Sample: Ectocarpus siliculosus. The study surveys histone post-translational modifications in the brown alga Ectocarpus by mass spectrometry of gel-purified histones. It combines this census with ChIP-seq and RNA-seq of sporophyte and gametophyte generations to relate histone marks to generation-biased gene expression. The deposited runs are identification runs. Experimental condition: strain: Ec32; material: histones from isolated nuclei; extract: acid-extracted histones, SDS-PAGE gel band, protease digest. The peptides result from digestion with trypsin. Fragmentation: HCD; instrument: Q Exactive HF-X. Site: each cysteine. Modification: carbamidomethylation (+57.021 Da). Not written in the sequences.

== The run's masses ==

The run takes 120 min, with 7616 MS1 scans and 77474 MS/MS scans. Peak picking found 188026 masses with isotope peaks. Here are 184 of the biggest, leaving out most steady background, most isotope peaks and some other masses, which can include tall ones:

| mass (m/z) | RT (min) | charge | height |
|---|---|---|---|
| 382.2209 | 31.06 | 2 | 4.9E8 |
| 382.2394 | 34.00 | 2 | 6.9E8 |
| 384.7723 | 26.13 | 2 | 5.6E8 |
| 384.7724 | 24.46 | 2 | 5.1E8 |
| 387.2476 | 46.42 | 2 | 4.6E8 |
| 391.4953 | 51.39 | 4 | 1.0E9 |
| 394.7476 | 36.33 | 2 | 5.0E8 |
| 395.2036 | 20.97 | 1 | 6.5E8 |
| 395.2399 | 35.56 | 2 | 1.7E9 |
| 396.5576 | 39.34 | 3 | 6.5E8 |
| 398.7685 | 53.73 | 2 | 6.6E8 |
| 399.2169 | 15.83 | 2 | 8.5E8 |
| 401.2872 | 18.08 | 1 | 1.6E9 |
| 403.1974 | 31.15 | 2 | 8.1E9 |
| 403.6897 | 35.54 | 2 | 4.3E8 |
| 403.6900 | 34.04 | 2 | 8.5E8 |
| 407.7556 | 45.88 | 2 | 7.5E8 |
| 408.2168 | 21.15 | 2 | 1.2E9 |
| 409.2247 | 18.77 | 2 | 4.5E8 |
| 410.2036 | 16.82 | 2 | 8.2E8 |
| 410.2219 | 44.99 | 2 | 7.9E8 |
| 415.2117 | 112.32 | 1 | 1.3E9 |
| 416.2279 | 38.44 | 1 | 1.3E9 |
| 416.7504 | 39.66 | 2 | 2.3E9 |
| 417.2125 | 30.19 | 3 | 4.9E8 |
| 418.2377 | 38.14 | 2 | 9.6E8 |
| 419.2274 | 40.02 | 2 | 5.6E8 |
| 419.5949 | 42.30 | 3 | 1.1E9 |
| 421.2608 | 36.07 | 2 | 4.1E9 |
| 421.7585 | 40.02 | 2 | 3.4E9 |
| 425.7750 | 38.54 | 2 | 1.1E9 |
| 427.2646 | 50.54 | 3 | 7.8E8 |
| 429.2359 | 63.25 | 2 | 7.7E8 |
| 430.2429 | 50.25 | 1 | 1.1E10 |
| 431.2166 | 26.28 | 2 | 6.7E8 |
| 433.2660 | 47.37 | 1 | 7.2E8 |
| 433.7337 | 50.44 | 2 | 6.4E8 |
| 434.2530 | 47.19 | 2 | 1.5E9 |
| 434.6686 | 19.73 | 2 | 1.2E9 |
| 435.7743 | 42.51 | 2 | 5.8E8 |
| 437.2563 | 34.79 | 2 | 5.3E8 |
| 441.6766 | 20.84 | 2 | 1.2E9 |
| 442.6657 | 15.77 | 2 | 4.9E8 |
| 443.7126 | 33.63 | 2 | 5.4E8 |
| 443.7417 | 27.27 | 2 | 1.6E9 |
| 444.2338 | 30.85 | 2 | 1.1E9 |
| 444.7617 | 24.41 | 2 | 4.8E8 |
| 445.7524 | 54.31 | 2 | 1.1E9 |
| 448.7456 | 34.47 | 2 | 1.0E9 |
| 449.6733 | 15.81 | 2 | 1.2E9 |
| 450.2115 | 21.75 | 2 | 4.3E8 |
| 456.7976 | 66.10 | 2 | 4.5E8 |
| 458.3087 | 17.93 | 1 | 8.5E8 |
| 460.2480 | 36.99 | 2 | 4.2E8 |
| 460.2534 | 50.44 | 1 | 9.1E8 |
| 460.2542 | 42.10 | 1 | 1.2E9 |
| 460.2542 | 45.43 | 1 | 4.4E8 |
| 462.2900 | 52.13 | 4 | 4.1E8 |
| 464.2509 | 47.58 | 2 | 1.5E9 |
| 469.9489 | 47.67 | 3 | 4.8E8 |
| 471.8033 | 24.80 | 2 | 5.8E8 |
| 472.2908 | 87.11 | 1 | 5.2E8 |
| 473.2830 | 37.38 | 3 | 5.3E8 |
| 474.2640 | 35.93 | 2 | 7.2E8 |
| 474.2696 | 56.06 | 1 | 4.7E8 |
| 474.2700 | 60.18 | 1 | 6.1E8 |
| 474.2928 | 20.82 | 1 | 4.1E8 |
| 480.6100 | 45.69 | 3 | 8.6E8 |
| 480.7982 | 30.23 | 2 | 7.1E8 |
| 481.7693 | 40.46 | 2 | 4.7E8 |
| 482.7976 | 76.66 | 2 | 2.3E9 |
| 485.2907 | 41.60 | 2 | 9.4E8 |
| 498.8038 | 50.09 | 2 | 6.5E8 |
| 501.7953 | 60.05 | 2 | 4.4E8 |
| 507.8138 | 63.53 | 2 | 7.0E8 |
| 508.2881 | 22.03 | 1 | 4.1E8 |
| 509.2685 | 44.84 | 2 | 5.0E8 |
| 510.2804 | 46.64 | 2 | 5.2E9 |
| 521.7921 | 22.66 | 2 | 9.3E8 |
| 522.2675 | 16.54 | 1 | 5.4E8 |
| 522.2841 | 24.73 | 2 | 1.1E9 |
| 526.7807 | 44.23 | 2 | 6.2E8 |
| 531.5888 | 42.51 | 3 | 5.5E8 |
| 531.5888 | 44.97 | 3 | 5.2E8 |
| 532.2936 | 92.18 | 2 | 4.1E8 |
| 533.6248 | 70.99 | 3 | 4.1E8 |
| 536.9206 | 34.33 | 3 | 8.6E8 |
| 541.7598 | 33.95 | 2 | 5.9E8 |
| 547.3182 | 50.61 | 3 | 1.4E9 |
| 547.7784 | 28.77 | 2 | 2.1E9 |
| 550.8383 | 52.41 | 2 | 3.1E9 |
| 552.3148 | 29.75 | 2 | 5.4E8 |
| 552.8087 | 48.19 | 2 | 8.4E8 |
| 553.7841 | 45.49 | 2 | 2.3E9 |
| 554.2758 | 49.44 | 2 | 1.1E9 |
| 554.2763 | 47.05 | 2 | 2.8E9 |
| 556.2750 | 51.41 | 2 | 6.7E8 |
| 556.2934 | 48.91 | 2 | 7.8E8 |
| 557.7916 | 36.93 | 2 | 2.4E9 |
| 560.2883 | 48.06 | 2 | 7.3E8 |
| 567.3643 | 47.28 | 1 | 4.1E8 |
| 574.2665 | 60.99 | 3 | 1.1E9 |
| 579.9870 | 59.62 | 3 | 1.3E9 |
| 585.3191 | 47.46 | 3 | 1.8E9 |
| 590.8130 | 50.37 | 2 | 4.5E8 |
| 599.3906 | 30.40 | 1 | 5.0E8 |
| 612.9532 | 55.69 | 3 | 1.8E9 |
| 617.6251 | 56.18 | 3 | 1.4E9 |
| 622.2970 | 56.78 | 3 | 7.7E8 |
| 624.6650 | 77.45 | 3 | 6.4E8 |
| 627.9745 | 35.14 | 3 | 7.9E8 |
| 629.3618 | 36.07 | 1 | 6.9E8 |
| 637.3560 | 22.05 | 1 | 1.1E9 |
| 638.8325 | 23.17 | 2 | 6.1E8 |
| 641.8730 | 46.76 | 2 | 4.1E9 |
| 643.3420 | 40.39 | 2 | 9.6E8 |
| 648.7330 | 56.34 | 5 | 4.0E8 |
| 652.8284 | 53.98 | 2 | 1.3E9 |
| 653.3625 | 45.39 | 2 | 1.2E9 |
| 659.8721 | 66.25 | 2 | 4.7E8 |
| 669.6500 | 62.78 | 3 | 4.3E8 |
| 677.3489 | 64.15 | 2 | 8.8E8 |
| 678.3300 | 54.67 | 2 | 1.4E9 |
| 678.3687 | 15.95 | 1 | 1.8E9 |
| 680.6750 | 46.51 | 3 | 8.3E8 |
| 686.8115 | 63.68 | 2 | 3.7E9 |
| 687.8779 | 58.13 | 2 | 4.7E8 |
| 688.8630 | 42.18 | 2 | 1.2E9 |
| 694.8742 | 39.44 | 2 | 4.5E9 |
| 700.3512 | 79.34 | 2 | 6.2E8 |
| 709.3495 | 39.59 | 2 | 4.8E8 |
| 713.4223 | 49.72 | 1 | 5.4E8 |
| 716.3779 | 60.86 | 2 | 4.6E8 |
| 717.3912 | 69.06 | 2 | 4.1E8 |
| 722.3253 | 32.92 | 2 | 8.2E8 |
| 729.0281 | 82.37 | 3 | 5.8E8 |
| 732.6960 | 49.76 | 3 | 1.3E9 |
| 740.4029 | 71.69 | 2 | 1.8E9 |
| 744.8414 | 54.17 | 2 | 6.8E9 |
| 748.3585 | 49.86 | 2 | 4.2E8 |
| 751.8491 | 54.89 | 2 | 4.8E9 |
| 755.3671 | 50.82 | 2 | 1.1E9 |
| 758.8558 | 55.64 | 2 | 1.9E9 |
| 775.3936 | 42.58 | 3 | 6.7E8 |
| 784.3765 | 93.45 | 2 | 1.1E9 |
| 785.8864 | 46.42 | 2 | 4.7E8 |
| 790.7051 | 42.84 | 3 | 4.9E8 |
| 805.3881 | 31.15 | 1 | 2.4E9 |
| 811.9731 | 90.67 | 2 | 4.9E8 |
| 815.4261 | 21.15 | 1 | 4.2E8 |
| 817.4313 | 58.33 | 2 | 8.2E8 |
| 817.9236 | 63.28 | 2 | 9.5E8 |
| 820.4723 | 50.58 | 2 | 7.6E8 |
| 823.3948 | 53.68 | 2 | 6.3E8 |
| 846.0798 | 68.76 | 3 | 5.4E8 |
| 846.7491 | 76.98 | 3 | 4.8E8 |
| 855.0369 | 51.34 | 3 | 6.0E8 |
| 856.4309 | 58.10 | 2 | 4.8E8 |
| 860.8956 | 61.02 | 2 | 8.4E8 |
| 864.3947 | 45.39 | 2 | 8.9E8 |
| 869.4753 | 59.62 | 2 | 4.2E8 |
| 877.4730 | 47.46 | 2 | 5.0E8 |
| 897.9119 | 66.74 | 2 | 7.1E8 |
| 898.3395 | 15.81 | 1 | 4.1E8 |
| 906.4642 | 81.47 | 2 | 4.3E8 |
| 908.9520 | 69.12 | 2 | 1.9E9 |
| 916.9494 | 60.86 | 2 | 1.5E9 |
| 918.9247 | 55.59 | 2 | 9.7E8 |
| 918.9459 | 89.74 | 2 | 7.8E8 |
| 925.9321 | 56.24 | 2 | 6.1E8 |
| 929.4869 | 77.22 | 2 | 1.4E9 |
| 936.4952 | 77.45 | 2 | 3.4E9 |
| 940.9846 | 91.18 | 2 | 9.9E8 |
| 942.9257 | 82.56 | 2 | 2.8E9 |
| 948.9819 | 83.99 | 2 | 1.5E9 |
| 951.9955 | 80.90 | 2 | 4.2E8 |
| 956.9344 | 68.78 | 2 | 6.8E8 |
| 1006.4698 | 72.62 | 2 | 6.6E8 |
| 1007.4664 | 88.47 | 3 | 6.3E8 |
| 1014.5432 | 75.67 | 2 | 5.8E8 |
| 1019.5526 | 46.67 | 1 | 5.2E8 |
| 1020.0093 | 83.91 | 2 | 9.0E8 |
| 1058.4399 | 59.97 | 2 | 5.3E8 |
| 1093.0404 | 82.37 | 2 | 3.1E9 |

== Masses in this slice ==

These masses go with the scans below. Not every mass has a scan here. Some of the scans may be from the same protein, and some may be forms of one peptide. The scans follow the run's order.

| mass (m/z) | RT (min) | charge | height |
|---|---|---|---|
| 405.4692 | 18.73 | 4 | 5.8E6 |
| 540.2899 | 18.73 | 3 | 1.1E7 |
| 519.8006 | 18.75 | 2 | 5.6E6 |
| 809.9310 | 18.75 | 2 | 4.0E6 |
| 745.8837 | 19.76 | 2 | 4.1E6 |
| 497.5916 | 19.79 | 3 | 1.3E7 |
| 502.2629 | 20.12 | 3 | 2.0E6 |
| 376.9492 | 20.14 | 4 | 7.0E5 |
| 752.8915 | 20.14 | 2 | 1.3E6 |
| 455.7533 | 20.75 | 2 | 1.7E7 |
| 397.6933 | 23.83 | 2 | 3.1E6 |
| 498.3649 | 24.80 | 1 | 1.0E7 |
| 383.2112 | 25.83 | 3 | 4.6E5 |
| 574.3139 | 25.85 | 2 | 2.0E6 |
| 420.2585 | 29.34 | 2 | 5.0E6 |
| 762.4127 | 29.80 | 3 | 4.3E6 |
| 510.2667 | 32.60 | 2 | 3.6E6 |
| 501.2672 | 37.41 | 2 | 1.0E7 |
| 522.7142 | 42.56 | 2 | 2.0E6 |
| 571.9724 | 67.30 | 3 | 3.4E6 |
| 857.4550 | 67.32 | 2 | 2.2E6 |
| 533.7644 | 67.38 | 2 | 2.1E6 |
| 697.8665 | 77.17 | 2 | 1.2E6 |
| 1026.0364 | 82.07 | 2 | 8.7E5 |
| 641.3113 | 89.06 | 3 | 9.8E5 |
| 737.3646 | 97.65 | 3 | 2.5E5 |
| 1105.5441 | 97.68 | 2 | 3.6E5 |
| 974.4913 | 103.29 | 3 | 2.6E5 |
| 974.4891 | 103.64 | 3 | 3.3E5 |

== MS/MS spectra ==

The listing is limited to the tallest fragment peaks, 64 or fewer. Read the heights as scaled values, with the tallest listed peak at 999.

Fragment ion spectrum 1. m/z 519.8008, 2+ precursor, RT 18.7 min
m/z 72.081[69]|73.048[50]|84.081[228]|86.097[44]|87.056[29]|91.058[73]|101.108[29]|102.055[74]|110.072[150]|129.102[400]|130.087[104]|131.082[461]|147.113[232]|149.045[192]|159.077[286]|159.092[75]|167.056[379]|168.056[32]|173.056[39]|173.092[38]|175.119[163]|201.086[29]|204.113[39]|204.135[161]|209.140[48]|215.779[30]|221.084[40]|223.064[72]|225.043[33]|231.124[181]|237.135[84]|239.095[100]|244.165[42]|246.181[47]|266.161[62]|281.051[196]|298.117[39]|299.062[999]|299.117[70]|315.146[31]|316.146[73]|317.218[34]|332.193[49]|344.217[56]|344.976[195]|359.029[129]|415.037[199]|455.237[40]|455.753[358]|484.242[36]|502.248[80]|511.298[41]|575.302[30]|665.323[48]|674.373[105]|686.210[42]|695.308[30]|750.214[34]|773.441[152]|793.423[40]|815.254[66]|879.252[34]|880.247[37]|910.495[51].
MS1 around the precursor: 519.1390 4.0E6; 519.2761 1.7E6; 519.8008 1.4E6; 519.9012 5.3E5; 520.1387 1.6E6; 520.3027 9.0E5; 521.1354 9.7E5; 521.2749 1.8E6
Annotation: 147.113 = y1 +K | 246.181 = y2 +V | 317.218 = y3 +A | 575.302 = y5 +EE | 674.373 = y6 +V | 773.441 = y7 +V | 910.495 = y8 +H | 455.753 = y8 2+ | 266.161 = b2 +KH | 793.423 = b7 | 129.102 = y1-H2O | 130.087 = y1-NH3 | 101.108 = a1 | 72.081 = imm. V | 84.081 = imm. K-NH3 | 102.055 = imm. E | 110.072 = imm. H
Shortlist:
* KHVVEEAVK: 0.99
Source protein: Uncharacterized protein (Esi_0152_0044, D8LFX3)

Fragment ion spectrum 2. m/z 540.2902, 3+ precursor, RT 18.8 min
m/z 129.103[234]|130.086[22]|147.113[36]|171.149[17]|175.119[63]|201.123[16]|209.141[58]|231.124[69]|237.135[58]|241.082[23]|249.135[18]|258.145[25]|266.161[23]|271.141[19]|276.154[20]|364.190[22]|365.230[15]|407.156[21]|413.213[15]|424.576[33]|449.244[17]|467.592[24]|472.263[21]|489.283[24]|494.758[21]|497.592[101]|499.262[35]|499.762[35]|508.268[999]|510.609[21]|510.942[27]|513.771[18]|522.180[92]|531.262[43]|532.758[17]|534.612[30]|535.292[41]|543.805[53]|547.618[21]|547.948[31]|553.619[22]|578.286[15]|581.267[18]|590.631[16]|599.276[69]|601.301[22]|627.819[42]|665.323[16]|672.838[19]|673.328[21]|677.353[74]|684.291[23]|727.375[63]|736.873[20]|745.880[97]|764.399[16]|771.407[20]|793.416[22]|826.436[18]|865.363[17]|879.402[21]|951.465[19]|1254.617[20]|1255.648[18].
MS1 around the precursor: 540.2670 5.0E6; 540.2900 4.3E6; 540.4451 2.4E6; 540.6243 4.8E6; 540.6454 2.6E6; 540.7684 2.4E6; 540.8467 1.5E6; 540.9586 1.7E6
Relative to scan 1, the neutral mass is about 580.26 Da heavier. Recurring here: scan 1's b2, b7 and y1. Shifted by that mass, divided by the ion's charge: that scan's y2 to 826.436 (y7 here), y6 to 1254.617 (y11 here), y8 2+ to 745.880 (y13 2+ here).
Annotation: 147.113 = y1 +K | 276.154 = y2 +E | 413.213 = y3 +H | 599.276 = y5 +GE | 727.375 = y6 +K | 364.190 = y6 2+ | 826.436 = y7 +V | 449.244 = y8 2+ +A | 513.771 = y9 2+ +E | 578.286 = y10 2+ +E | 1254.617 = y11 +V | 627.819 = y11 2+ | 677.353 = y12 2+ +V | 745.880 = y13 2+ +H | 497.592 = y13 3+ | 266.161 = b2 +KH | 365.230 = b3 +V | 793.416 = b7 | 736.873 = b13 2+ | 129.103 = y1-H2O | 130.086 = y1-NH3 | 258.145 = y2-H2O | 581.267 = y5-H2O | 249.135 = b2-NH3 | 534.612 = precursor-NH3 3+
Shortlist:
* KHVVEEAVKGEHEK: 0.99
Source protein: Uncharacterized protein (Esi_0152_0044, D8LFX3)

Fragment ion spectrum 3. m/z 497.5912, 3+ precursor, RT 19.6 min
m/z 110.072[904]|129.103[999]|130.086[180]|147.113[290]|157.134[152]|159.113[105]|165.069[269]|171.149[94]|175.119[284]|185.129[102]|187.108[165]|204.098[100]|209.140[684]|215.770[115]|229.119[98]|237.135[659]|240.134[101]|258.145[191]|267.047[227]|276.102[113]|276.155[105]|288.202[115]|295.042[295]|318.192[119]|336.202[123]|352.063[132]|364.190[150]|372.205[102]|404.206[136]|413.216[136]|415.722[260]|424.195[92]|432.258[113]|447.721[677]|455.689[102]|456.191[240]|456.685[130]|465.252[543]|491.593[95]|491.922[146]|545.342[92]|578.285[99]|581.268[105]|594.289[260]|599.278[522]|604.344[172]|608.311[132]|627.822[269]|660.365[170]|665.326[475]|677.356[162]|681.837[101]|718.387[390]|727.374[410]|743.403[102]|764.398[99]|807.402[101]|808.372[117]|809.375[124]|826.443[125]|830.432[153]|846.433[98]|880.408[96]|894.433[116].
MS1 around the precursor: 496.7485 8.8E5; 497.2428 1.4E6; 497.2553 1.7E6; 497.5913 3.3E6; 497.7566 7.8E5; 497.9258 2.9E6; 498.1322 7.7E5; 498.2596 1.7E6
Relative to scan 2, the neutral mass is about 128.10 Da lighter. Recurring here: that scan's y3, y5, y6, y6 2+, y7, y10 2+, y11 2+ and y12 2+. Shifted by that mass: scan 2's b3 to 237.135 (b2 here), b7 to 665.326 (b6 here).
Annotation: 147.113 = y1 +K | 276.155 = y2 +E | 413.216 = y3 +H | 599.278 = y5 +GE | 727.374 = y6 +K | 364.190 = y6 2+ | 826.443 = y7 +V | 578.285 = y10 2+ +EEA | 627.822 = y11 2+ +V | 677.356 = y12 2+ +V | 237.135 = b2 +HV | 336.202 = b3 +V | 594.289 = b5 +EE | 665.326 = b6 +A | 764.398 = b7 +V | 608.311 = b11 2+ | 129.103 = y1-H2O | 130.086 = y1-NH3 | 258.145 = y2-H2O | 581.268 = y5-H2O | 318.192 = b3-H2O | 209.140 = a2 | 491.593 = precursor-H2O 3+ | 229.119 = internal-VE | 110.072 = imm. H
Shortlist:
* HVVEEAVKGEHEK: 0.99
Source protein: Uncharacterized protein (Esi_0152_0044, D8LFX3)

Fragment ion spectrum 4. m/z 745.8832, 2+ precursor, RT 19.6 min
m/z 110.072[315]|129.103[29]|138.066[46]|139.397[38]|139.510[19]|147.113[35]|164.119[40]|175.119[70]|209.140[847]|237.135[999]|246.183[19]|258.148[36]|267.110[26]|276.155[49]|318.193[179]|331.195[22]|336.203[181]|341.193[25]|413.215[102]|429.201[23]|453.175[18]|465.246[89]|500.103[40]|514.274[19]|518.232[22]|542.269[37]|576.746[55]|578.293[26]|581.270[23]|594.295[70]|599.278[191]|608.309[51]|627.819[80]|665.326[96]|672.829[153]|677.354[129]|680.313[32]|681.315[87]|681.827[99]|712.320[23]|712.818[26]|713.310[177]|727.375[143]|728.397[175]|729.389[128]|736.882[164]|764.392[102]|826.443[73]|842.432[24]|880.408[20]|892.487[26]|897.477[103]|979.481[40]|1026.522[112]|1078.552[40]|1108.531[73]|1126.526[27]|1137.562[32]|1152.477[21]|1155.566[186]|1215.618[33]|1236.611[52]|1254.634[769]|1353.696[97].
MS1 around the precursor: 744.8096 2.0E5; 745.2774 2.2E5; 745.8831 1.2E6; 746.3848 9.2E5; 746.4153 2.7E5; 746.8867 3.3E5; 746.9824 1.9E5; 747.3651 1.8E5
The same neutral mass as scan 3, at another charge and at about the same time. Shared peaks include that scan's y1, y2, y3, y5, y6, y7, y11 2+ and y12 2+.
Annotation: 147.113 = y1 +K | 276.155 = y2 +E | 413.215 = y3 +H | 599.278 = y5 +GE | 727.375 = y6 +K | 826.443 = y7 +V | 897.477 = y8 +A | 1026.522 = y9 +E | 1155.566 = y10 +E | 1254.634 = y11 +V | 627.819 = y11 2+ | 1353.696 = y12 +V | 677.354 = y12 2+ | 237.135 = b2 +HV | 336.203 = b3 +V | 465.246 = b4 +E | 594.295 = b5 +E | 665.326 = b6 +A | 764.392 = b7 +V | 892.487 = b8 +K | 1078.552 = b10 +GE | 1215.618 = b11 +H | 608.309 = b11 2+ | 672.829 = b12 2+ +E | 129.103 = y1-H2O | 258.148 = y2-H2O | 581.270 = y5-H2O | 1137.562 = y10-H2O | 1236.611 = y11-H2O | 318.193 = b3-H2O | 209.140 = a2 | 736.882 = precursor-H2O 2+ | 267.110 = internal-EH | 429.201 = internal-VEEA | 453.175 = internal-GEHE | 110.072 = imm. H
Shortlist:
* HVVEEAVKGEHEK: 0.99
Source protein: Uncharacterized protein (Esi_0152_0044, D8LFX3)

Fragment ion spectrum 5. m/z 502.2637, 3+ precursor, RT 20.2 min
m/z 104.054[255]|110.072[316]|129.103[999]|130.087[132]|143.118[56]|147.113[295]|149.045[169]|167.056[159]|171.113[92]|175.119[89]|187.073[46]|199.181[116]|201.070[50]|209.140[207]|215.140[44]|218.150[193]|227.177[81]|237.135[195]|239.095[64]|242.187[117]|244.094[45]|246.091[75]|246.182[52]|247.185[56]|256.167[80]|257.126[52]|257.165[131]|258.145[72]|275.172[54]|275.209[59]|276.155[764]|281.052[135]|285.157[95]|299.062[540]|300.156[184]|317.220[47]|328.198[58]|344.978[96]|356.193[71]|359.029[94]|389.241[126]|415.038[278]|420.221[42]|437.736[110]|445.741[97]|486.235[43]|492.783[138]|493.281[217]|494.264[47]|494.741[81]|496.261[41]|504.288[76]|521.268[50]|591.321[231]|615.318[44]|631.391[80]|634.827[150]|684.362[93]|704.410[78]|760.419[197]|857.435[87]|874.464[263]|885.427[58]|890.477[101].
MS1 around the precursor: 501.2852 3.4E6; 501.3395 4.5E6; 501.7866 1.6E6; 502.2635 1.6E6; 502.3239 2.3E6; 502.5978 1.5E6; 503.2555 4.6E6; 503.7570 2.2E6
Annotation: 147.113 = y1 +K | 276.155 = y2 +E | 634.827 = y11 2+ | 684.362 = y12 2+ +V | 237.135 = b2 +HV | 615.318 = b11 2+ | 129.103 = y1-H2O | 130.087 = y1-NH3 | 258.145 = y2-H2O | 209.140 = a2 | 496.261 = precursor-H2O 3+ | 300.156 = internal-EAV | 110.072 = imm. H
Shortlist:
* HVVEEAVK[+14.0157]GEHEK: 0.15
* HVVEEAVKGE[+14.0157]HEK: 0.10
* HVVE[+14.0157]EAVKGEHEK: 0.05
* HVVEE[+14.0157]AVKGEHEK: 0.05
* something else: 0.65
The doubt is over which residue is modified.
Source protein: Uncharacterized protein (Esi_0152_0044, D8LFX3), if the peptide is right

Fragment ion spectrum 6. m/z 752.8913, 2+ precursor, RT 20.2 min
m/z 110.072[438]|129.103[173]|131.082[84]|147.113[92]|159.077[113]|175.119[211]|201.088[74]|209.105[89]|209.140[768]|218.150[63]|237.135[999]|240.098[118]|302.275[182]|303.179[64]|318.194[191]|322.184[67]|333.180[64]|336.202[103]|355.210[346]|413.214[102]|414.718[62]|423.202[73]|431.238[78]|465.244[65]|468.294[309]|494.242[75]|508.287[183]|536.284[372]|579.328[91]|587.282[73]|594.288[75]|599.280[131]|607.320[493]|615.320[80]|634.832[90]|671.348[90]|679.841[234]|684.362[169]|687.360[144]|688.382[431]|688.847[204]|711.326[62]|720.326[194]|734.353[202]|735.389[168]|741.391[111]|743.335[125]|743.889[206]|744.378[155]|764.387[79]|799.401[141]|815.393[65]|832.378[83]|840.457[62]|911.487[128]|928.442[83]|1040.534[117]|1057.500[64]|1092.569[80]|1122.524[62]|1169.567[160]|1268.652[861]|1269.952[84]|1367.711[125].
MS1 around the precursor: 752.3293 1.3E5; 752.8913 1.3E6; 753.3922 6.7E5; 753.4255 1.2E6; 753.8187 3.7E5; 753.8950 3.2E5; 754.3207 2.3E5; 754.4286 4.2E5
Relative to scan 4, the neutral mass is about 14.02 Da heavier. Shared peaks include scan 4's b2, b3, b4, b5, b7, y1, y3 and y5. Moved by the same mass, divided by the ion's charge: scan 4's b10 to 1092.569, b11 2+ to 615.320, b12 2+ to 679.841, y6 to 741.391, y7 to 840.457.
Annotation: 147.113 = y1 +K | 413.214 = y3 +HE | 599.280 = y5 +GE | 741.391 = y6 +K[+14.0157] | 840.457 = y7 +V | 911.487 = y8 +A | 1040.534 = y9 +E | 1169.567 = y10 +E | 1268.652 = y11 +V | 634.832 = y11 2+ | 1367.711 = y12 +V | 684.362 = y12 2+ | 237.135 = b2 +HV | 336.202 = b3 +V | 465.244 = b4 +E | 594.288 = b5 +E | 764.387 = b7 +AV | 1092.569 = b10 +K[+14.0157]GE | 615.320 = b11 2+ +H | 679.841 = b12 2+ +E | 129.103 = y1-H2O | 318.194 = b3-H2O | 209.140 = a2 | 743.889 = precursor-H2O 2+ | 744.378 = precursor-NH3 2+ | 201.088 = internal-EA | 110.072 = imm. H
Shortlist:
* HVVEEAVK[+14.0157]GEHEK: 0.90
Source protein: Uncharacterized protein (Esi_0152_0044, D8LFX3)

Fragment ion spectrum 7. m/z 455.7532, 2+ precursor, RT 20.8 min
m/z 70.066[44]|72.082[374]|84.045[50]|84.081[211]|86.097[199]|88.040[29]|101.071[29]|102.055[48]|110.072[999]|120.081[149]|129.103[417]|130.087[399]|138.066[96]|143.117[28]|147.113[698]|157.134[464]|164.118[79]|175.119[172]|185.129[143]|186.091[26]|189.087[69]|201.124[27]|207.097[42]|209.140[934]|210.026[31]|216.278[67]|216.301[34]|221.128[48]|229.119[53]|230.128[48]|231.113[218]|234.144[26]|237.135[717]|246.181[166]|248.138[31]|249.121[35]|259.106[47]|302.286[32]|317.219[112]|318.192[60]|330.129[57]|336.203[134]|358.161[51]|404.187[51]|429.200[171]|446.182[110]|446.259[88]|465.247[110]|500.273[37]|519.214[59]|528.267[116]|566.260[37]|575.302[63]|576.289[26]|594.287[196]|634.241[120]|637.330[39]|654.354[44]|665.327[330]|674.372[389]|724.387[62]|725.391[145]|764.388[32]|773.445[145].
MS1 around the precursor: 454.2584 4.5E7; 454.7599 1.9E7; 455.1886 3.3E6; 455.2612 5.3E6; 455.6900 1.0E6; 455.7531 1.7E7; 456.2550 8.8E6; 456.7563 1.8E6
Compared with scan 1, this peptide measures about 128.10 Da lighter. Recurring here: that scan's y1, y2, y3, y5, y6 and y7. Shifted by that mass: that scan's b7 to 665.327 (b6 here).
Annotation: 147.113 = y1 +K | 246.181 = y2 +V | 317.219 = y3 +A | 446.259 = y4 +E | 575.302 = y5 +E | 674.372 = y6 +V | 773.445 = y7 +V | 237.135 = b2 +HV | 336.203 = b3 +V | 465.247 = b4 +E | 594.287 = b5 +E | 665.327 = b6 +A | 764.388 = b7 +V | 129.103 = y1-H2O | 130.087 = y1-NH3 | 318.192 = b3-H2O | 209.140 = a2 | 637.330 = a6 | 201.124 = internal-VE-CO | 229.119 = internal-VE | 330.129 = internal-EEA | 358.161 = internal-VEE | 429.200 = internal-VEEA | 72.082 = imm. V | 84.045 = imm. E-H2O | 84.081 = imm. K-NH3 | 102.055 = imm. E | 110.072 = imm. H
Shortlist:
* HVVEEAVK: 0.99
Source protein: Uncharacterized protein (Esi_0152_0044, D8LFX3)

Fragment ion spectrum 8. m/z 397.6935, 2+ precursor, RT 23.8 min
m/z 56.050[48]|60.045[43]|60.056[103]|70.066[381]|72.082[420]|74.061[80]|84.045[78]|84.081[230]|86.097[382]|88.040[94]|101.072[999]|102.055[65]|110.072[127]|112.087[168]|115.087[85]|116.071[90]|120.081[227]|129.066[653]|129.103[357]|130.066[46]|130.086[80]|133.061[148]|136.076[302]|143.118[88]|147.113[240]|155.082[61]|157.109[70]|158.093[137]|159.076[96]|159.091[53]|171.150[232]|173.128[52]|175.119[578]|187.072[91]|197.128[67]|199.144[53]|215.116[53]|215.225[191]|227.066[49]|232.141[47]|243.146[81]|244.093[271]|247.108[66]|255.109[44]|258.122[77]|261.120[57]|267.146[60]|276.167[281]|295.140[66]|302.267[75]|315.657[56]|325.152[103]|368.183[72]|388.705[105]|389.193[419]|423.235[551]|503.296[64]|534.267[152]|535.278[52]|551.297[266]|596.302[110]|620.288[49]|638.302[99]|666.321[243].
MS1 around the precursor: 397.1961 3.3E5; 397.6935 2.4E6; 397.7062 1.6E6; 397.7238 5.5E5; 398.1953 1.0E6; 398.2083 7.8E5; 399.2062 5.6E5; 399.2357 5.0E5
Annotation: 175.119 = y1 +R | 276.167 = y2 +T | 423.235 = y3 +F | 551.297 = y4 +Q | 666.321 = y5 +D | 129.066 = b2 +GA | 244.093 = b3 +D | 157.109 = y1-H2O | 158.093 = y1-NH3 | 534.267 = y4-NH3 | 267.146 = y4-H2O 2+ | 325.152 = y5-NH3 2+ | 101.072 = a2 | 159.076 = internal-AD-CO | 187.072 = internal-AD | 74.061 = imm. T | 84.045 = imm. Q-NH3 | 88.040 = imm. D | 112.087 = imm. R-NH3 | 120.081 = imm. F
Shortlist:
* GADQFTR: 0.85
* something else: 0.15
Source protein: Tetrapyrrole-binding protein (GUN4, D7FZN6)

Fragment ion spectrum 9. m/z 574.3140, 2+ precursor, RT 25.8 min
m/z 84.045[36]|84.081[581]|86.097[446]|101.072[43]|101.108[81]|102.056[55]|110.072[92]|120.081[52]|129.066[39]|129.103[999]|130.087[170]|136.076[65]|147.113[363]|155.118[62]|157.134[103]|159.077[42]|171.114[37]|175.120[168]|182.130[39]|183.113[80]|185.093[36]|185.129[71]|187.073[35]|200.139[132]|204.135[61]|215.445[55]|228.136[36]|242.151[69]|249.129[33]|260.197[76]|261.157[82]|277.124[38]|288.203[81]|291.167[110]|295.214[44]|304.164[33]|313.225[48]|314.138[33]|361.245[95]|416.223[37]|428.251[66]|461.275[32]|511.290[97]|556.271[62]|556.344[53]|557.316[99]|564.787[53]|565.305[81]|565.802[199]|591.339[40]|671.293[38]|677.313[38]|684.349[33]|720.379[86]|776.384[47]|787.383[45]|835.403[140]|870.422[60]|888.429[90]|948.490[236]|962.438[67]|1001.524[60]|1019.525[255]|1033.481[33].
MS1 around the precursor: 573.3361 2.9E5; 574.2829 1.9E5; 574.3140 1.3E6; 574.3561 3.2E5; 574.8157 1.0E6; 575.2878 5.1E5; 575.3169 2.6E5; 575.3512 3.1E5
Annotation: 147.113 = y1 +K | 260.197 = y2 +I | 361.245 = y3 +T | 591.339 = y5 +TE | 720.379 = y6 +E | 835.403 = y7 +D | 948.490 = y8 +L | 1019.525 = y9 +A | 200.139 = b2 +KA | 313.225 = b3 +L | 428.251 = b4 +D | 787.383 = b7 +ETE | 888.429 = b8 +T | 1001.524 = b9 +I | 129.103 = y1-H2O | 130.087 = y1-NH3 | 182.130 = b2-H2O | 183.113 = b2-NH3 | 295.214 = b3-H2O | 870.422 = b8-H2O | 101.108 = a1 | 565.305 = precursor-H2O 2+ | 565.802 = precursor-NH3 2+ | 157.134 = internal-AL-CO | 185.129 = internal-AL | 84.045 = imm. E-H2O | 84.081 = imm. K-NH3 | 86.097 = imm. L/I | 102.056 = imm. E
Shortlist:
* KALDETETIK: 0.99
Source protein: Uncharacterized protein (Esi_0083_0067, D7G7I4)

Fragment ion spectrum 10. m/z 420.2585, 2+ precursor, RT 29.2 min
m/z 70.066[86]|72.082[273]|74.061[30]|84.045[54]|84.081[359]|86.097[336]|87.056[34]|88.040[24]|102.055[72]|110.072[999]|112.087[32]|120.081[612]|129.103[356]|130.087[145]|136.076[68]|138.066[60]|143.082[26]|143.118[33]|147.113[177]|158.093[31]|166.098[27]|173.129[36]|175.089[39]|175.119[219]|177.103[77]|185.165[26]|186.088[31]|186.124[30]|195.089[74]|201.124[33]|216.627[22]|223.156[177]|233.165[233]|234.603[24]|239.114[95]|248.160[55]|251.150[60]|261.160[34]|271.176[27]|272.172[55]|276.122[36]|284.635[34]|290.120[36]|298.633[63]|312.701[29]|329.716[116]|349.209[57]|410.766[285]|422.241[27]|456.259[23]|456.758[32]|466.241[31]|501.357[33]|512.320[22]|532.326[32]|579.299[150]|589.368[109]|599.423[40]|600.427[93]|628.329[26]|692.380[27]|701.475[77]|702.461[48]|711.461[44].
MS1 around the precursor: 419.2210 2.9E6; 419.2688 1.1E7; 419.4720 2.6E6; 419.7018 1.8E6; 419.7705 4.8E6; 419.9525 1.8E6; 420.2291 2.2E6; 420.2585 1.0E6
Annotation: 175.119 = y1 +R | 589.368 = y5 | 702.461 = y6 +I | 251.150 = b2 +HI | 158.093 = y1-NH3 | 271.176 = y2-NH3 | 223.156 = a2 | 74.061 = imm. T | 86.097 = imm. L/I | 110.072 = imm. H | 112.087 = imm. R-NH3
Shortlist:
* HISTLLR: 0.75
* something else: 0.25
Source protein: Uncharacterized protein (Esi_0083_0067, D7G7I4), if the peptide is right

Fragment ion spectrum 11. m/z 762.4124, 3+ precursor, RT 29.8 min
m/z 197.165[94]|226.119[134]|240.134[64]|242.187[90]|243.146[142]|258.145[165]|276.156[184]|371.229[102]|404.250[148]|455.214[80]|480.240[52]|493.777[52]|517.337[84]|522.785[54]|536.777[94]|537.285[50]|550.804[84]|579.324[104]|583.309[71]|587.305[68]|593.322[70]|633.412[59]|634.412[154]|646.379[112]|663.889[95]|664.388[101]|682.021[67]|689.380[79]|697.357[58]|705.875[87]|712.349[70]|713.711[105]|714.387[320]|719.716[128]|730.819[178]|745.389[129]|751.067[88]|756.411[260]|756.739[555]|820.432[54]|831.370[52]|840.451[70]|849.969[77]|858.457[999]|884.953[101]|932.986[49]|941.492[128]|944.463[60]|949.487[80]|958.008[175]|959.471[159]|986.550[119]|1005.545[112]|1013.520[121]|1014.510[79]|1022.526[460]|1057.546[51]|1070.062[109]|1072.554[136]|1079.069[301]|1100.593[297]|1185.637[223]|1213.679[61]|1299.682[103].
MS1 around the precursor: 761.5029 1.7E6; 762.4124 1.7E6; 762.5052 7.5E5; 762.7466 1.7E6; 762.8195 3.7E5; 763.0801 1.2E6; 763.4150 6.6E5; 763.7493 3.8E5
Annotation: no ion series assigned
Shortlist: unassigned

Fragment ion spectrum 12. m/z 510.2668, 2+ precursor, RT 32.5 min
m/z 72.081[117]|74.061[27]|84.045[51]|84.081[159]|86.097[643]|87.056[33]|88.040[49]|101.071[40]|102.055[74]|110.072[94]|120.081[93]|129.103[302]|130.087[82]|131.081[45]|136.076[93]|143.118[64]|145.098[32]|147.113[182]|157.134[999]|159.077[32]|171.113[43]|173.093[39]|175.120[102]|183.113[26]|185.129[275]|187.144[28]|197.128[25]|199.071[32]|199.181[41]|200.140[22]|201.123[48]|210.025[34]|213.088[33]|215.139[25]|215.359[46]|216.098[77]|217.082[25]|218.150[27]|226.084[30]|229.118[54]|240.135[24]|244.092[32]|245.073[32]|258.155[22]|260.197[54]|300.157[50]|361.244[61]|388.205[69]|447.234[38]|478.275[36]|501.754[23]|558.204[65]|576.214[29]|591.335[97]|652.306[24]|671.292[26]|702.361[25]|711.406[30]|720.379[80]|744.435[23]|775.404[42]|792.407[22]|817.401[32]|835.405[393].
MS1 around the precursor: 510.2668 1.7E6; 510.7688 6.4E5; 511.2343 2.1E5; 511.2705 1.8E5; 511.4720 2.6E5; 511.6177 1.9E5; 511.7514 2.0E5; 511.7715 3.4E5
Compared with scan 9, the neutral mass is about 128.09 Da lighter. Shared peaks include that scan's y1, y2, y3, y5, y6 and y7. Shifted by that mass: scan 9's b3 to 185.129 (b2 here), b4 to 300.157 (b3 here).
Annotation: 147.113 = y1 +K | 260.197 = y2 +I | 361.244 = y3 +T | 591.335 = y5 +TE | 720.379 = y6 +E | 835.405 = y7 +D | 185.129 = b2 +AL | 300.157 = b3 +D | 129.103 = y1-H2O | 130.087 = y1-NH3 | 702.361 = y6-H2O | 817.401 = y7-H2O | 157.134 = a2 | 501.754 = precursor-NH3 2+ | 187.144 = internal-TI-CO | 197.128 = internal-TI-H2O | 201.123 = internal-LD-CO | 215.139 = internal-TI | 229.118 = internal-LD | 74.061 = imm. T | 84.045 = imm. E-H2O | 84.081 = imm. K-NH3 | 86.097 = imm. L/I | 88.040 = imm. D | 102.055 = imm. E
Shortlist:
* ALDETETIK: 0.99
Source protein: Uncharacterized protein (Esi_0083_0067, D7G7I4)

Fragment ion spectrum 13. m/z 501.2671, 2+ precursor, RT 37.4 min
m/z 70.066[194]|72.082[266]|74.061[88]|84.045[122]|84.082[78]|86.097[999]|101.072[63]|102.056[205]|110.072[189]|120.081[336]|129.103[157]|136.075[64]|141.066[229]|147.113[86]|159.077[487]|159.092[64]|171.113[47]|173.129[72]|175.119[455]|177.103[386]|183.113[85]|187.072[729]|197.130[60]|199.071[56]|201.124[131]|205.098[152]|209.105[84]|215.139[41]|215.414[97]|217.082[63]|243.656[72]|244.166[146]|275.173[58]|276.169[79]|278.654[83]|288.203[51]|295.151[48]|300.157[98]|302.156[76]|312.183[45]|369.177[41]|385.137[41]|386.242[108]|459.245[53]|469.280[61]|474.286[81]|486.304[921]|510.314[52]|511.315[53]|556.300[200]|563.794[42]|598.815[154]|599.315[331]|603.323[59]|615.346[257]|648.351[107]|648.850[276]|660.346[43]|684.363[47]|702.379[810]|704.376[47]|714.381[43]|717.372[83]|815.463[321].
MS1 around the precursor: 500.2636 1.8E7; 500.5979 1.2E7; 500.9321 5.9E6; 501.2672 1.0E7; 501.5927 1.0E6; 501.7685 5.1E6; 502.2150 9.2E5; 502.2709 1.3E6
Annotation: 175.119 = y1 +R | 276.169 = y2 +T | 486.304 = y4 +PL | 243.656 = y4 2+ | 615.346 = y5 +E | 702.379 = y6 +S | 815.463 = y7 +L | 187.072 = b2 +GE | 300.157 = b3 +L | 469.280 = y4-NH3 | 684.363 = y6-H2O | 369.177 = b4-H2O | 159.077 = a2 | 173.129 = internal-LS-CO | 183.113 = internal-LS-H2O | 197.130 = internal-LT-H2O | 199.071 = internal-SE-H2O | 201.124 = internal-LS | 215.139 = internal-LT | 217.082 = internal-SE | 70.066 = imm. P | 74.061 = imm. T | 84.045 = imm. E-H2O | 86.097 = imm. L/I | 102.056 = imm. E
Shortlist:
* GELSEPLTR: 0.99
Source protein: Uncharacterized protein (Esi_0083_0067, D7G7I4)

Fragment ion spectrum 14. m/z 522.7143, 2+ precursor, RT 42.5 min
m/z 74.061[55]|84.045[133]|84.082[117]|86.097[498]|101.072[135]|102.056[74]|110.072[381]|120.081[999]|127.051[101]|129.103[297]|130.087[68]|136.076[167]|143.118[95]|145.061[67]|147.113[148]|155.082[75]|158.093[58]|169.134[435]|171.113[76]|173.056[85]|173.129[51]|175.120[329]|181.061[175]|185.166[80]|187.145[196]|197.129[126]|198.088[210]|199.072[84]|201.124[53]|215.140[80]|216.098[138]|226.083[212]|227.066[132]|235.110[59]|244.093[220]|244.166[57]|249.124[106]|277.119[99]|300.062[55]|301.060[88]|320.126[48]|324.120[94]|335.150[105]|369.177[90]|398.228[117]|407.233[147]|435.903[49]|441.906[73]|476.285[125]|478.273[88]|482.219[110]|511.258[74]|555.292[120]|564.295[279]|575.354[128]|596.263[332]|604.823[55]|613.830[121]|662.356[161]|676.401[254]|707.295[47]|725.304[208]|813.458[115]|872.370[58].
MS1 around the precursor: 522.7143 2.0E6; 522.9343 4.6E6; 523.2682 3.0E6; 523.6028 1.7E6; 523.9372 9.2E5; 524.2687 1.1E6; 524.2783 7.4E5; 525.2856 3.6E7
Annotation: 175.120 = y1 +R | 335.150 = y2 +C | 482.219 = y3 +F | 596.263 = y4 +N | 725.304 = y5 +E | 872.370 = y6 +F | 173.056 = b2 +GD | 320.126 = b3 +F | 158.093 = y1-NH3 | 707.295 = y5-H2O | 145.061 = a2 | 84.045 = imm. E-H2O | 102.056 = imm. E | 120.081 = imm. F
Shortlist:
* GDFENFCR: 0.99
Source protein: Tetrapyrrole-binding protein (GUN4, D7FZN6)
Likely interfering peptide: QDPVGDAAHTVTISR, charge 3, m/z 522.93; its peaks: 244.093 = b2 | 476.285 = y4 | 575.354 = y5 | 676.401 = y6 | 813.458 = y7

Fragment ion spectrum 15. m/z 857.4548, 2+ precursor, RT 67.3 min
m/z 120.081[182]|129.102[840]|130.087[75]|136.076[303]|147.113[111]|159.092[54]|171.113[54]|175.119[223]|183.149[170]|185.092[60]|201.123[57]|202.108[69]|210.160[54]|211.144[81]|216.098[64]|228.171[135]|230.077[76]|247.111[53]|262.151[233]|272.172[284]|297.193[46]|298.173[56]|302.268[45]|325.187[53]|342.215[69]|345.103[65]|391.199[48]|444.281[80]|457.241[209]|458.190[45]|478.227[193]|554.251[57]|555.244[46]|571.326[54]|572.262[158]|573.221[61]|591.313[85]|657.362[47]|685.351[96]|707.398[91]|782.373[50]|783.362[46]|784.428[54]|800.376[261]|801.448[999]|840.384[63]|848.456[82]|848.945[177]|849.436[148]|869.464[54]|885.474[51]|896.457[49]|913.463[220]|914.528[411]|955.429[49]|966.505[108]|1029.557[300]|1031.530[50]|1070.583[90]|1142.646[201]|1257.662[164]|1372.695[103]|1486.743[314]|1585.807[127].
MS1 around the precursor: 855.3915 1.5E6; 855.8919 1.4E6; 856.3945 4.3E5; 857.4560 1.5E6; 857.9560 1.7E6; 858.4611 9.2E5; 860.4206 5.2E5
Annotation: 175.119 = y1 +R | 262.151 = y2 +S | 391.199 = y3 +E | 478.227 = y4 +S | 591.313 = y5 +L | 801.448 = y7 +PL | 914.528 = y8 +I | 1029.557 = y9 +D | 1142.646 = y10 +L | 1257.662 = y11 +D | 1372.695 = y12 +D | 1486.743 = y13 +N | 1585.807 = y14 +V | 228.171 = b2 +KV | 342.215 = b3 +N | 457.241 = b4 +D | 572.262 = b5 +D | 685.351 = b6 +L | 800.376 = b7 +D | 913.463 = b8 +I | 784.428 = y7-NH3 | 210.160 = b2-H2O | 211.144 = b2-NH3 | 325.187 = b3-NH3 | 554.251 = b5-H2O | 555.244 = b5-NH3 | 782.373 = b7-H2O | 783.362 = b7-NH3 | 885.474 = a8 | 848.456 = precursor-H2O 2+ | 848.945 = precursor-NH3 2+ | 201.123 = internal-LS | 230.077 = internal-ND | 345.103 = internal-NDD | 458.190 = internal-NDDL
Shortlist:
* KVNDDLDIPLLSESR: 0.99
Source protein: Uncharacterized protein (Esi_0083_0067, D7G7I4)

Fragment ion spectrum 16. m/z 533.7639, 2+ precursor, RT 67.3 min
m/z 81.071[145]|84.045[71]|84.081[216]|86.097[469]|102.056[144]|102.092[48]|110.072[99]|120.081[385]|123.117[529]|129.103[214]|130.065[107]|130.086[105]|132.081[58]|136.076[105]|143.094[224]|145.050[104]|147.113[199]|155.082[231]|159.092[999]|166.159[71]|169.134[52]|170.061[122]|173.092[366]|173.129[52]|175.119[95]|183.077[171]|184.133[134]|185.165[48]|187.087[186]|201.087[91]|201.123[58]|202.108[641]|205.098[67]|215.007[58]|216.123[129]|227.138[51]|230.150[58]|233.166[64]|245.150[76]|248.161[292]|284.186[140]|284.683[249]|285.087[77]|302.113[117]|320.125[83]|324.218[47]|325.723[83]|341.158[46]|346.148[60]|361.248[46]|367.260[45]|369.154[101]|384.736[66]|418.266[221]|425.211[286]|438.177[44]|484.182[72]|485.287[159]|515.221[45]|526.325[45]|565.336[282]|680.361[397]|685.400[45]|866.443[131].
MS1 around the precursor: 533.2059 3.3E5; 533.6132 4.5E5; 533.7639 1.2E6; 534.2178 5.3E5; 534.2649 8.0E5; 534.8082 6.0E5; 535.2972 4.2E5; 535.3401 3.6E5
Annotation: 147.113 = y1 +K | 248.161 = y2 +T | 361.248 = y3 +L | 418.266 = y4 +G | 565.336 = y5 +F | 680.361 = y6 +D | 866.443 = y7 +W | 201.087 = b2 +EA | 129.103 = y1-H2O | 130.086 = y1-NH3 | 230.150 = y2-H2O | 201.123 = y4-NH3 2+ | 425.211 = y7-NH3 2+ | 183.077 = b2-H2O | 369.154 = b3-H2O | 484.182 = b4-H2O | 102.056 = a1 | 173.092 = a2 | 205.098 = internal-FG | 302.113 = internal-WD | 320.125 = internal-DFG | 84.045 = imm. E-H2O | 84.081 = imm. K-NH3 | 86.097 = imm. L/I | 120.081 = imm. F | 159.092 = imm. W
Shortlist:
* EAWDFGLTK: 0.99
Source protein: Mitofilin (Esi_0143_0035, D7FKC6)

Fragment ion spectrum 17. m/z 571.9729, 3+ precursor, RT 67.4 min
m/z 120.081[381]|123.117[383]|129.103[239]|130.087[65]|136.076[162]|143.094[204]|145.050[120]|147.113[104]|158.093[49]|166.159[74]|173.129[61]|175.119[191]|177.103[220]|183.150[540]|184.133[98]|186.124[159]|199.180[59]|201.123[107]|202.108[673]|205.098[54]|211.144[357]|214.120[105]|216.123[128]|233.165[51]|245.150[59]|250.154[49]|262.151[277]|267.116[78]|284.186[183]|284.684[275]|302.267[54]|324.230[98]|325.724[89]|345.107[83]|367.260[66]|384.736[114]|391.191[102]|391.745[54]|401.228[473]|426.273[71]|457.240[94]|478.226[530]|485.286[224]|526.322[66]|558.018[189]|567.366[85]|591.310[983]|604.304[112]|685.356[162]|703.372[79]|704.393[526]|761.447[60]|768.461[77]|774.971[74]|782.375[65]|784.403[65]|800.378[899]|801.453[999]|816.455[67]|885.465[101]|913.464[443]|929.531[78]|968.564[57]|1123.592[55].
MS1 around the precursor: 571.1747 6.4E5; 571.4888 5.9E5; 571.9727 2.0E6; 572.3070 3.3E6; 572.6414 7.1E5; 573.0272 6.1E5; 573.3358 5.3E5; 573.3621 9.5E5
The same neutral mass as scan 15, in a different charge state and at about the same time. The peaks in common include that scan's b7, b8, y1, y2, y3, y4, y5 and y7.
Annotation: 175.119 = y1 +R | 262.151 = y2 +S | 391.191 = y3 +E | 478.226 = y4 +S | 591.310 = y5 +L | 704.393 = y6 +L | 801.453 = y7 +P | 401.228 = y7 2+ | 457.240 = b4 | 685.356 = b6 +DL | 800.378 = b7 +D | 913.464 = b8 +I | 1123.592 = b10 +PL | 158.093 = y1-NH3 | 784.403 = y14-H2O 2+ | 211.144 = b2-NH3 | 782.375 = b7-H2O | 885.465 = a8 | 173.129 = internal-LS-CO | 186.124 = internal-VN-CO | 201.123 = internal-LS | 214.120 = internal-VN | 324.230 = internal-IPL | 345.107 = internal-NDD
Shortlist:
* KVNDDLDIPLLSESR: 0.99
Source protein: Uncharacterized protein (Esi_0083_0067, D7G7I4)

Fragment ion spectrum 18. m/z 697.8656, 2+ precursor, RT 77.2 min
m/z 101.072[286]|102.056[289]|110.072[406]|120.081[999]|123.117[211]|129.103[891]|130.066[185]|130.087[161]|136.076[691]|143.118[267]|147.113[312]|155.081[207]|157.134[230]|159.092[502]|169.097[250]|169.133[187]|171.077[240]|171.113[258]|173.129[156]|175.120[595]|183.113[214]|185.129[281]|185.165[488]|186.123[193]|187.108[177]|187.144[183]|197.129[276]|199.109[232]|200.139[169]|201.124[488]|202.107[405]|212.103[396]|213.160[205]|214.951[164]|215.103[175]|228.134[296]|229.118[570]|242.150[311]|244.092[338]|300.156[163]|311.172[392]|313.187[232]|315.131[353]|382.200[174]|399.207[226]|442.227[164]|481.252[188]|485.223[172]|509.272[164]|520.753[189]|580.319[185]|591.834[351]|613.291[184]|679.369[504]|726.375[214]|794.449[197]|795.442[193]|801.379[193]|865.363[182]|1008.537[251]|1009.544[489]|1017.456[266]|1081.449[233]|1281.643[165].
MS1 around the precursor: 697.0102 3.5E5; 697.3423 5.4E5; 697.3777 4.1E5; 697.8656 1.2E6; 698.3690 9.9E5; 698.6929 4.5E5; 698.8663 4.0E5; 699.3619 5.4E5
Annotation: no ion series assigned
Shortlist: no confident match

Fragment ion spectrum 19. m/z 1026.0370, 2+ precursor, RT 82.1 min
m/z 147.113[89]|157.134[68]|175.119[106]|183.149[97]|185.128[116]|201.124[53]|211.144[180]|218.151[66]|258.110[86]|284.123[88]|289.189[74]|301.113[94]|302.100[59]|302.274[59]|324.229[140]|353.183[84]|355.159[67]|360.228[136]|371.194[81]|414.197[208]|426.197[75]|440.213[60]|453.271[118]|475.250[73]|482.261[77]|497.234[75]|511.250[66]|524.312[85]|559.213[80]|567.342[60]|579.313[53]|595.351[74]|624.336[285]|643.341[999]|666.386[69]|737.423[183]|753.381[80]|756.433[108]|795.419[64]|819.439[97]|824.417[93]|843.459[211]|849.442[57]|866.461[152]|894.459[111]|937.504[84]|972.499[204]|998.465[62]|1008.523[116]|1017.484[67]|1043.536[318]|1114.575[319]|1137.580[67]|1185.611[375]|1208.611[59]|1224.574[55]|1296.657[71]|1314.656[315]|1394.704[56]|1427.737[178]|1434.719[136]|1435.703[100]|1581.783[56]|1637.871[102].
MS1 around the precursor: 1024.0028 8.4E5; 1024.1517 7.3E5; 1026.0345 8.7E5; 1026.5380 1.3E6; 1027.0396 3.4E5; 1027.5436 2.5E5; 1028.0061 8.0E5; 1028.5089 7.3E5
Annotation: 147.113 = y1 +K | 218.151 = y2 +A | 289.189 = y3 +A | 360.228 = y4 +A | 475.250 = y5 +D | 643.341 = y7 +PA | 756.433 = y8 +I | 843.459 = y9 +S | 972.499 = y10 +E | 1043.536 = y11 +A | 1114.575 = y12 +A | 1185.611 = y13 +A | 1314.656 = y14 +E | 1427.737 = y15 +L | 1637.871 = y17 +PL | 819.439 = y17 2+ | 185.128 = b2 +LA | 414.197 = b5 +GGD | 511.250 = b6 +P | 624.336 = b7 +L | 737.423 = b8 +L | 866.461 = b9 +E | 937.504 = b10 +A | 1008.523 = b11 +A | 1208.611 = b13 +AE | 201.124 = y2-NH3 | 1296.657 = y14-H2O | 157.134 = a2 | 183.149 = internal-PL-CO | 211.144 = internal-PL | 258.110 = internal-ADA | 284.123 = internal-PAD | 301.113 = internal-AGGD | 324.229 = internal-PLL | 355.159 = internal-PADA | 426.197 = internal-PADAA | 453.271 = internal-PLLE | 497.234 = internal-PADAAA | 524.312 = internal-PLLEA
Shortlist:
* LAGGDPLLEAAAESIPADAAAK: 0.99
Source protein: Mitofilin (Esi_0143_0035, D7FKC6)

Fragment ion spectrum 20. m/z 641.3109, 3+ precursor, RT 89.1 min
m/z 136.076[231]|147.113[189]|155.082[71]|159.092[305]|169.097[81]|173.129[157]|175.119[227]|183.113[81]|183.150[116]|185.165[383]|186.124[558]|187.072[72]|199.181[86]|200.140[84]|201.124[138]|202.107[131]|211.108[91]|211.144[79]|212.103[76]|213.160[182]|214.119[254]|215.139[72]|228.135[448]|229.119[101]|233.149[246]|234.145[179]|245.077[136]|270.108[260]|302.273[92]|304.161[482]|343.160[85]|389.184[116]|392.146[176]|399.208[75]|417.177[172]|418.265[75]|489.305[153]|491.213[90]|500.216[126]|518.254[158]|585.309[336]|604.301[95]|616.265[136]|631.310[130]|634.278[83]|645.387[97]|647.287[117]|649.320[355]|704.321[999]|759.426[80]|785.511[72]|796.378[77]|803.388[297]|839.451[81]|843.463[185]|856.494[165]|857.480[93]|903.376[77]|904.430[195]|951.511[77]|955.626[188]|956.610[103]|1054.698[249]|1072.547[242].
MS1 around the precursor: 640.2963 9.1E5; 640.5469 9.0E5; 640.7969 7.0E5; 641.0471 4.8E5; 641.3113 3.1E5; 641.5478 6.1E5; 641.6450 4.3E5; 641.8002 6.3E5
Annotation: 175.119 = y1 +R | 304.161 = y2 +E | 518.254 = y4 +VD | 704.321 = y6 +GE | 803.388 = y7 +V | 904.430 = y8 +T | 213.160 = b2 +VI | 604.301 = b5 +DEF | 185.165 = a2 | 392.146 = internal-DEF | 417.177 = internal-EWT | 491.213 = internal-DEFV | 159.092 = imm. W
Shortlist:
* VIDEFVEWTVGEVDER: 0.99
Source protein: Uncharacterized protein (Esi_0083_0067, D7G7I4)

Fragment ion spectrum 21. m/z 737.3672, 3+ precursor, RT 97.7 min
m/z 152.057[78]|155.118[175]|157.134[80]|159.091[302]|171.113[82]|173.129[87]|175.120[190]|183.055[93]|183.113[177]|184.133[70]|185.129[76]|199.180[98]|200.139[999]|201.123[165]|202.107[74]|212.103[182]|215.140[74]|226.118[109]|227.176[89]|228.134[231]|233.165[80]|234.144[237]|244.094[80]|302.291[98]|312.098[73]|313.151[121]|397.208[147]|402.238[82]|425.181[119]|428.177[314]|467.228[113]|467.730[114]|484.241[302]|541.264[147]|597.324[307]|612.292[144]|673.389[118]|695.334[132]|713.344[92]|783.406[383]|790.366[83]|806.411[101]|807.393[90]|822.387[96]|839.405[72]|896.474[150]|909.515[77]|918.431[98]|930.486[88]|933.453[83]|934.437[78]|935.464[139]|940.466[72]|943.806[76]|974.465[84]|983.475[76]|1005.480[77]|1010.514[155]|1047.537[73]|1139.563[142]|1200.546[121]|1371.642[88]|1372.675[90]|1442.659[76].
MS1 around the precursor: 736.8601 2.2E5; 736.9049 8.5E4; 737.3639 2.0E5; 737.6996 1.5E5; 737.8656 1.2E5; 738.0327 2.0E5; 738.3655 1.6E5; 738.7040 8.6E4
Annotation: 234.144 = y2 +SK | 397.208 = y3 +Y | 484.241 = y4 +S | 597.324 = y5 +L | 783.406 = y6 +W | 896.474 = y7 +L | 1010.514 = y8 +N | 1139.563 = y9 +E | 1371.642 = y11 +TM | 228.134 = b2 +NI | 940.466 = b9 | 1200.546 = b11 +ME | 713.344 = y12-NH3 2+ | 934.437 = y16-H2O 2+ | 983.475 = y17-NH3 2+ | 822.387 = b8-NH3 | 200.139 = a2 | 157.134 = internal-LA-CO | 173.129 = internal-LS-CO | 183.113 = internal-LS-H2O | 185.129 = internal-LA | 201.123 = internal-LS | 212.103 = internal-PN | 313.151 = internal-PNT | 428.177 = internal-PNTD | 612.292 = internal-PNTDLA | 159.091 = imm. W
Shortlist:
* NIPNTDLATMENLWLSYSK: 0.99
Source protein: Tetrapyrrole-binding protein (GUN4, D7FZN6)

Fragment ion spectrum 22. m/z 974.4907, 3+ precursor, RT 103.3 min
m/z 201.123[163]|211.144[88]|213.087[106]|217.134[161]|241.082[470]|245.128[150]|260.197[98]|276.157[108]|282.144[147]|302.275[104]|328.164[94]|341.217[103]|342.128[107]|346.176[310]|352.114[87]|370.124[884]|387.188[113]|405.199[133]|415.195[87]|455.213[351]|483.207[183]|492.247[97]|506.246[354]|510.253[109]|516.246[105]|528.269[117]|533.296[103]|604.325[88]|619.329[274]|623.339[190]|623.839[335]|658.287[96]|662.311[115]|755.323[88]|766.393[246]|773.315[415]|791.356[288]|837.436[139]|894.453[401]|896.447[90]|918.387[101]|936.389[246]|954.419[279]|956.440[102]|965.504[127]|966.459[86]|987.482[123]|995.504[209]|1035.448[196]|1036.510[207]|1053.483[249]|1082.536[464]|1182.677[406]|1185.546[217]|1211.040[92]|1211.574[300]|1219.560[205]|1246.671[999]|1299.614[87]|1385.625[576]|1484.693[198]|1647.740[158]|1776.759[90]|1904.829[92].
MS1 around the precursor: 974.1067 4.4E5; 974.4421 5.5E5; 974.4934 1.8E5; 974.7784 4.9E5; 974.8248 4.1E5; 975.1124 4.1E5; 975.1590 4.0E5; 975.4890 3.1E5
Annotation: 260.197 = y2 +LK | 533.296 = y5 +TGD | 604.325 = y6 +A | 965.504 = y9 +TM[+15.9949]L | 1246.671 = y12 +PLA | 623.839 = y12 2+ | 528.269 = b5 | 1185.546 = b11 | 1182.677 = y12-CH4SO | 510.253 = b5-H2O | 623.339 = b6-H2O | 201.123 = a2
Shortlist:
* DIPTTLPSE[+14.0157]CGIDYVPLATM[+15.9949]LATGDLK: 0.35
* something else: 0.65
Source protein: Tetrapyrrole-binding protein (GUN4, D7FZN6), if the peptide is right

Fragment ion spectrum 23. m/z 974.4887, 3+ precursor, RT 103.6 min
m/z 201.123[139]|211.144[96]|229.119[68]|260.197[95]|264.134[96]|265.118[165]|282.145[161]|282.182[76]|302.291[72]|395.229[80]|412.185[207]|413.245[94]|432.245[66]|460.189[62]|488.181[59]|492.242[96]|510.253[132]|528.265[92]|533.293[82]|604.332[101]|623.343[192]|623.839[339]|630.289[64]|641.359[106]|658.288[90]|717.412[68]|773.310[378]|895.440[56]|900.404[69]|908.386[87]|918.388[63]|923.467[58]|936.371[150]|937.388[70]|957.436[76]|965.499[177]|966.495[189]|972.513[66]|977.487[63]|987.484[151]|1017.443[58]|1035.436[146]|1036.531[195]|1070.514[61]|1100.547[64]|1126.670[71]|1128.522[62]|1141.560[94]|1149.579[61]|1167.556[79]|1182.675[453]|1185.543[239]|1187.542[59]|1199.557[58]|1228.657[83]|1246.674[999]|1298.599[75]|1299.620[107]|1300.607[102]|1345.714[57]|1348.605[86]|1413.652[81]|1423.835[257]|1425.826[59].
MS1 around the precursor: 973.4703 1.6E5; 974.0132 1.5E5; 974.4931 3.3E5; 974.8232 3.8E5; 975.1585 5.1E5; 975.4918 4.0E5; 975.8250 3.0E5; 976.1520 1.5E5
Annotation: 260.197 = y2 +LK | 432.245 = y4 +GD | 533.293 = y5 +T | 604.332 = y6 +A | 717.412 = y7 +L | 965.499 = y9 +TM[+15.9949] | 1036.531 = y10 +A | 1246.674 = y12 +PL | 623.839 = y12 2+ | 977.487 = y18 2+ | 229.119 = b2 +DI | 528.265 = b5 +PTT | 641.359 = b6 +L | 1128.522 = b10 | 1185.543 = b11 +G | 1413.652 = b13 +ID | 1182.675 = y12-CH4SO | 1228.657 = y12-H2O | 510.253 = b5-H2O | 623.343 = b6-H2O | 201.123 = a2 | 211.144 = internal-IP | 282.182 = internal-PLA | 488.181 = internal-PSE[+14.0157]C | 658.288 = internal-PSE[+14.0157]CGI | 966.495 = y9 isotope
Shortlist:
* DIPTTLPSE[+14.0157]CGIDYVPLATM[+15.9949]LATGDLK: 0.85
* something else: 0.15
Source protein: Tetrapyrrole-binding protein (GUN4, D7FZN6)

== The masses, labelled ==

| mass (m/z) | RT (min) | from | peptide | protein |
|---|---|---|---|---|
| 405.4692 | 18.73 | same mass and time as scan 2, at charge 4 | KHVVEEAVKGEHEK | Uncharacterized protein (D8LFX3) |
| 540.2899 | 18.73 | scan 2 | KHVVEEAVKGEHEK | Uncharacterized protein (D8LFX3) |
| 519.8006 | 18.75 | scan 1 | KHVVEEAVK | Uncharacterized protein (D8LFX3) |
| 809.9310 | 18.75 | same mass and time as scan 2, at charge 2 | KHVVEEAVKGEHEK | Uncharacterized protein (D8LFX3) |
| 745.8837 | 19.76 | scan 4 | HVVEEAVKGEHEK | Uncharacterized protein (D8LFX3) |
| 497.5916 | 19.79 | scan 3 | HVVEEAVKGEHEK | Uncharacterized protein (D8LFX3) |
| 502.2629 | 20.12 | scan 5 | HVVEEAVK[+14.0157]GEHEK (only a guess) | Uncharacterized protein (D8LFX3), if the peptide is right |
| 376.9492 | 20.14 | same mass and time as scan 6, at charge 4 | HVVEEAVK[+14.0157]GEHEK | Uncharacterized protein (D8LFX3) |
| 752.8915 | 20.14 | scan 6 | HVVEEAVK[+14.0157]GEHEK | Uncharacterized protein (D8LFX3) |
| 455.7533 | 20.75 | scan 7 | HVVEEAVK | Uncharacterized protein (D8LFX3) |
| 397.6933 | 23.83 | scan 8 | GADQFTR | GUN4 |
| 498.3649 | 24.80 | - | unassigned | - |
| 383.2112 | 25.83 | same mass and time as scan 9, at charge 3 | KALDETETIK | Uncharacterized protein (D7G7I4) |
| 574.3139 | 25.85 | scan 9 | KALDETETIK | Uncharacterized protein (D7G7I4) |
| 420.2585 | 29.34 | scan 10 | HISTLLR (uncertain) | Uncharacterized protein (D7G7I4), if the peptide is right |
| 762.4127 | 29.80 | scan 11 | unassigned | - |
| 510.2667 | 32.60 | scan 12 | ALDETETIK | Uncharacterized protein (D7G7I4) |
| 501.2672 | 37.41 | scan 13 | GELSEPLTR | Uncharacterized protein (D7G7I4) |
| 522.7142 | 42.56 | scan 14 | GDFENFCR | GUN4 |
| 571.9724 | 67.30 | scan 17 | KVNDDLDIPLLSESR | Uncharacterized protein (D7G7I4) |
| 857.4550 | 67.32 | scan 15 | KVNDDLDIPLLSESR | Uncharacterized protein (D7G7I4) |
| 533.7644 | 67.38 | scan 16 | EAWDFGLTK | Mitofilin (D7FKC6) |
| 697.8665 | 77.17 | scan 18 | unassigned | - |
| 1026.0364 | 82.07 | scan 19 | LAGGDPLLEAAAESIPADAAAK | Mitofilin (D7FKC6) |
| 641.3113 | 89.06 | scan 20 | VIDEFVEWTVGEVDER | Uncharacterized protein (D7G7I4) |
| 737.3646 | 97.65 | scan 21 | NIPNTDLATMENLWLSYSK | GUN4 |
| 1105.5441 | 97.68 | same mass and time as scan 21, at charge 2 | NIPNTDLATMENLWLSYSK | GUN4 |
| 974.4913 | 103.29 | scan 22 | DIPTTLPSE[+14.0157]CGIDYVPLATM[+15.9949]LATGDLK (only a guess) | GUN4, if the peptide is right |
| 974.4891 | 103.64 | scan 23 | DIPTTLPSE[+14.0157]CGIDYVPLATM[+15.9949]LATGDLK | GUN4 |

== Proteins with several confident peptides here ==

- Scans 1, 2, 3, 4, 6 and 7: 4 peptides of Uncharacterized protein (Esi_0152_0044, D8LFX3). These scans cover residues 7-20 of its 127 residues. Scan 5 may belong here too.
- Scans 8, 14, 21 and 23: 4 peptides of Tetrapyrrole-binding protein (GUN4, D7FZN6). These scans cover residues 92-125, 149-167 and 184-191 of its 219 residues. Scan 22 may belong here too.
- Scans 9, 12, 13, 15, 17 and 20: 5 peptides of Uncharacterized protein (Esi_0083_0067, D7G7I4). These scans cover residues 13-27, 61-70, 82-90 and 117-132 of its 168 residues. Scan 10 may belong here too.
- Scans 16 and 19: 2 peptides of Mitofilin (Esi_0143_0035, D7FKC6). These scans cover residues 15-23 and 459-480 of its 611 residues.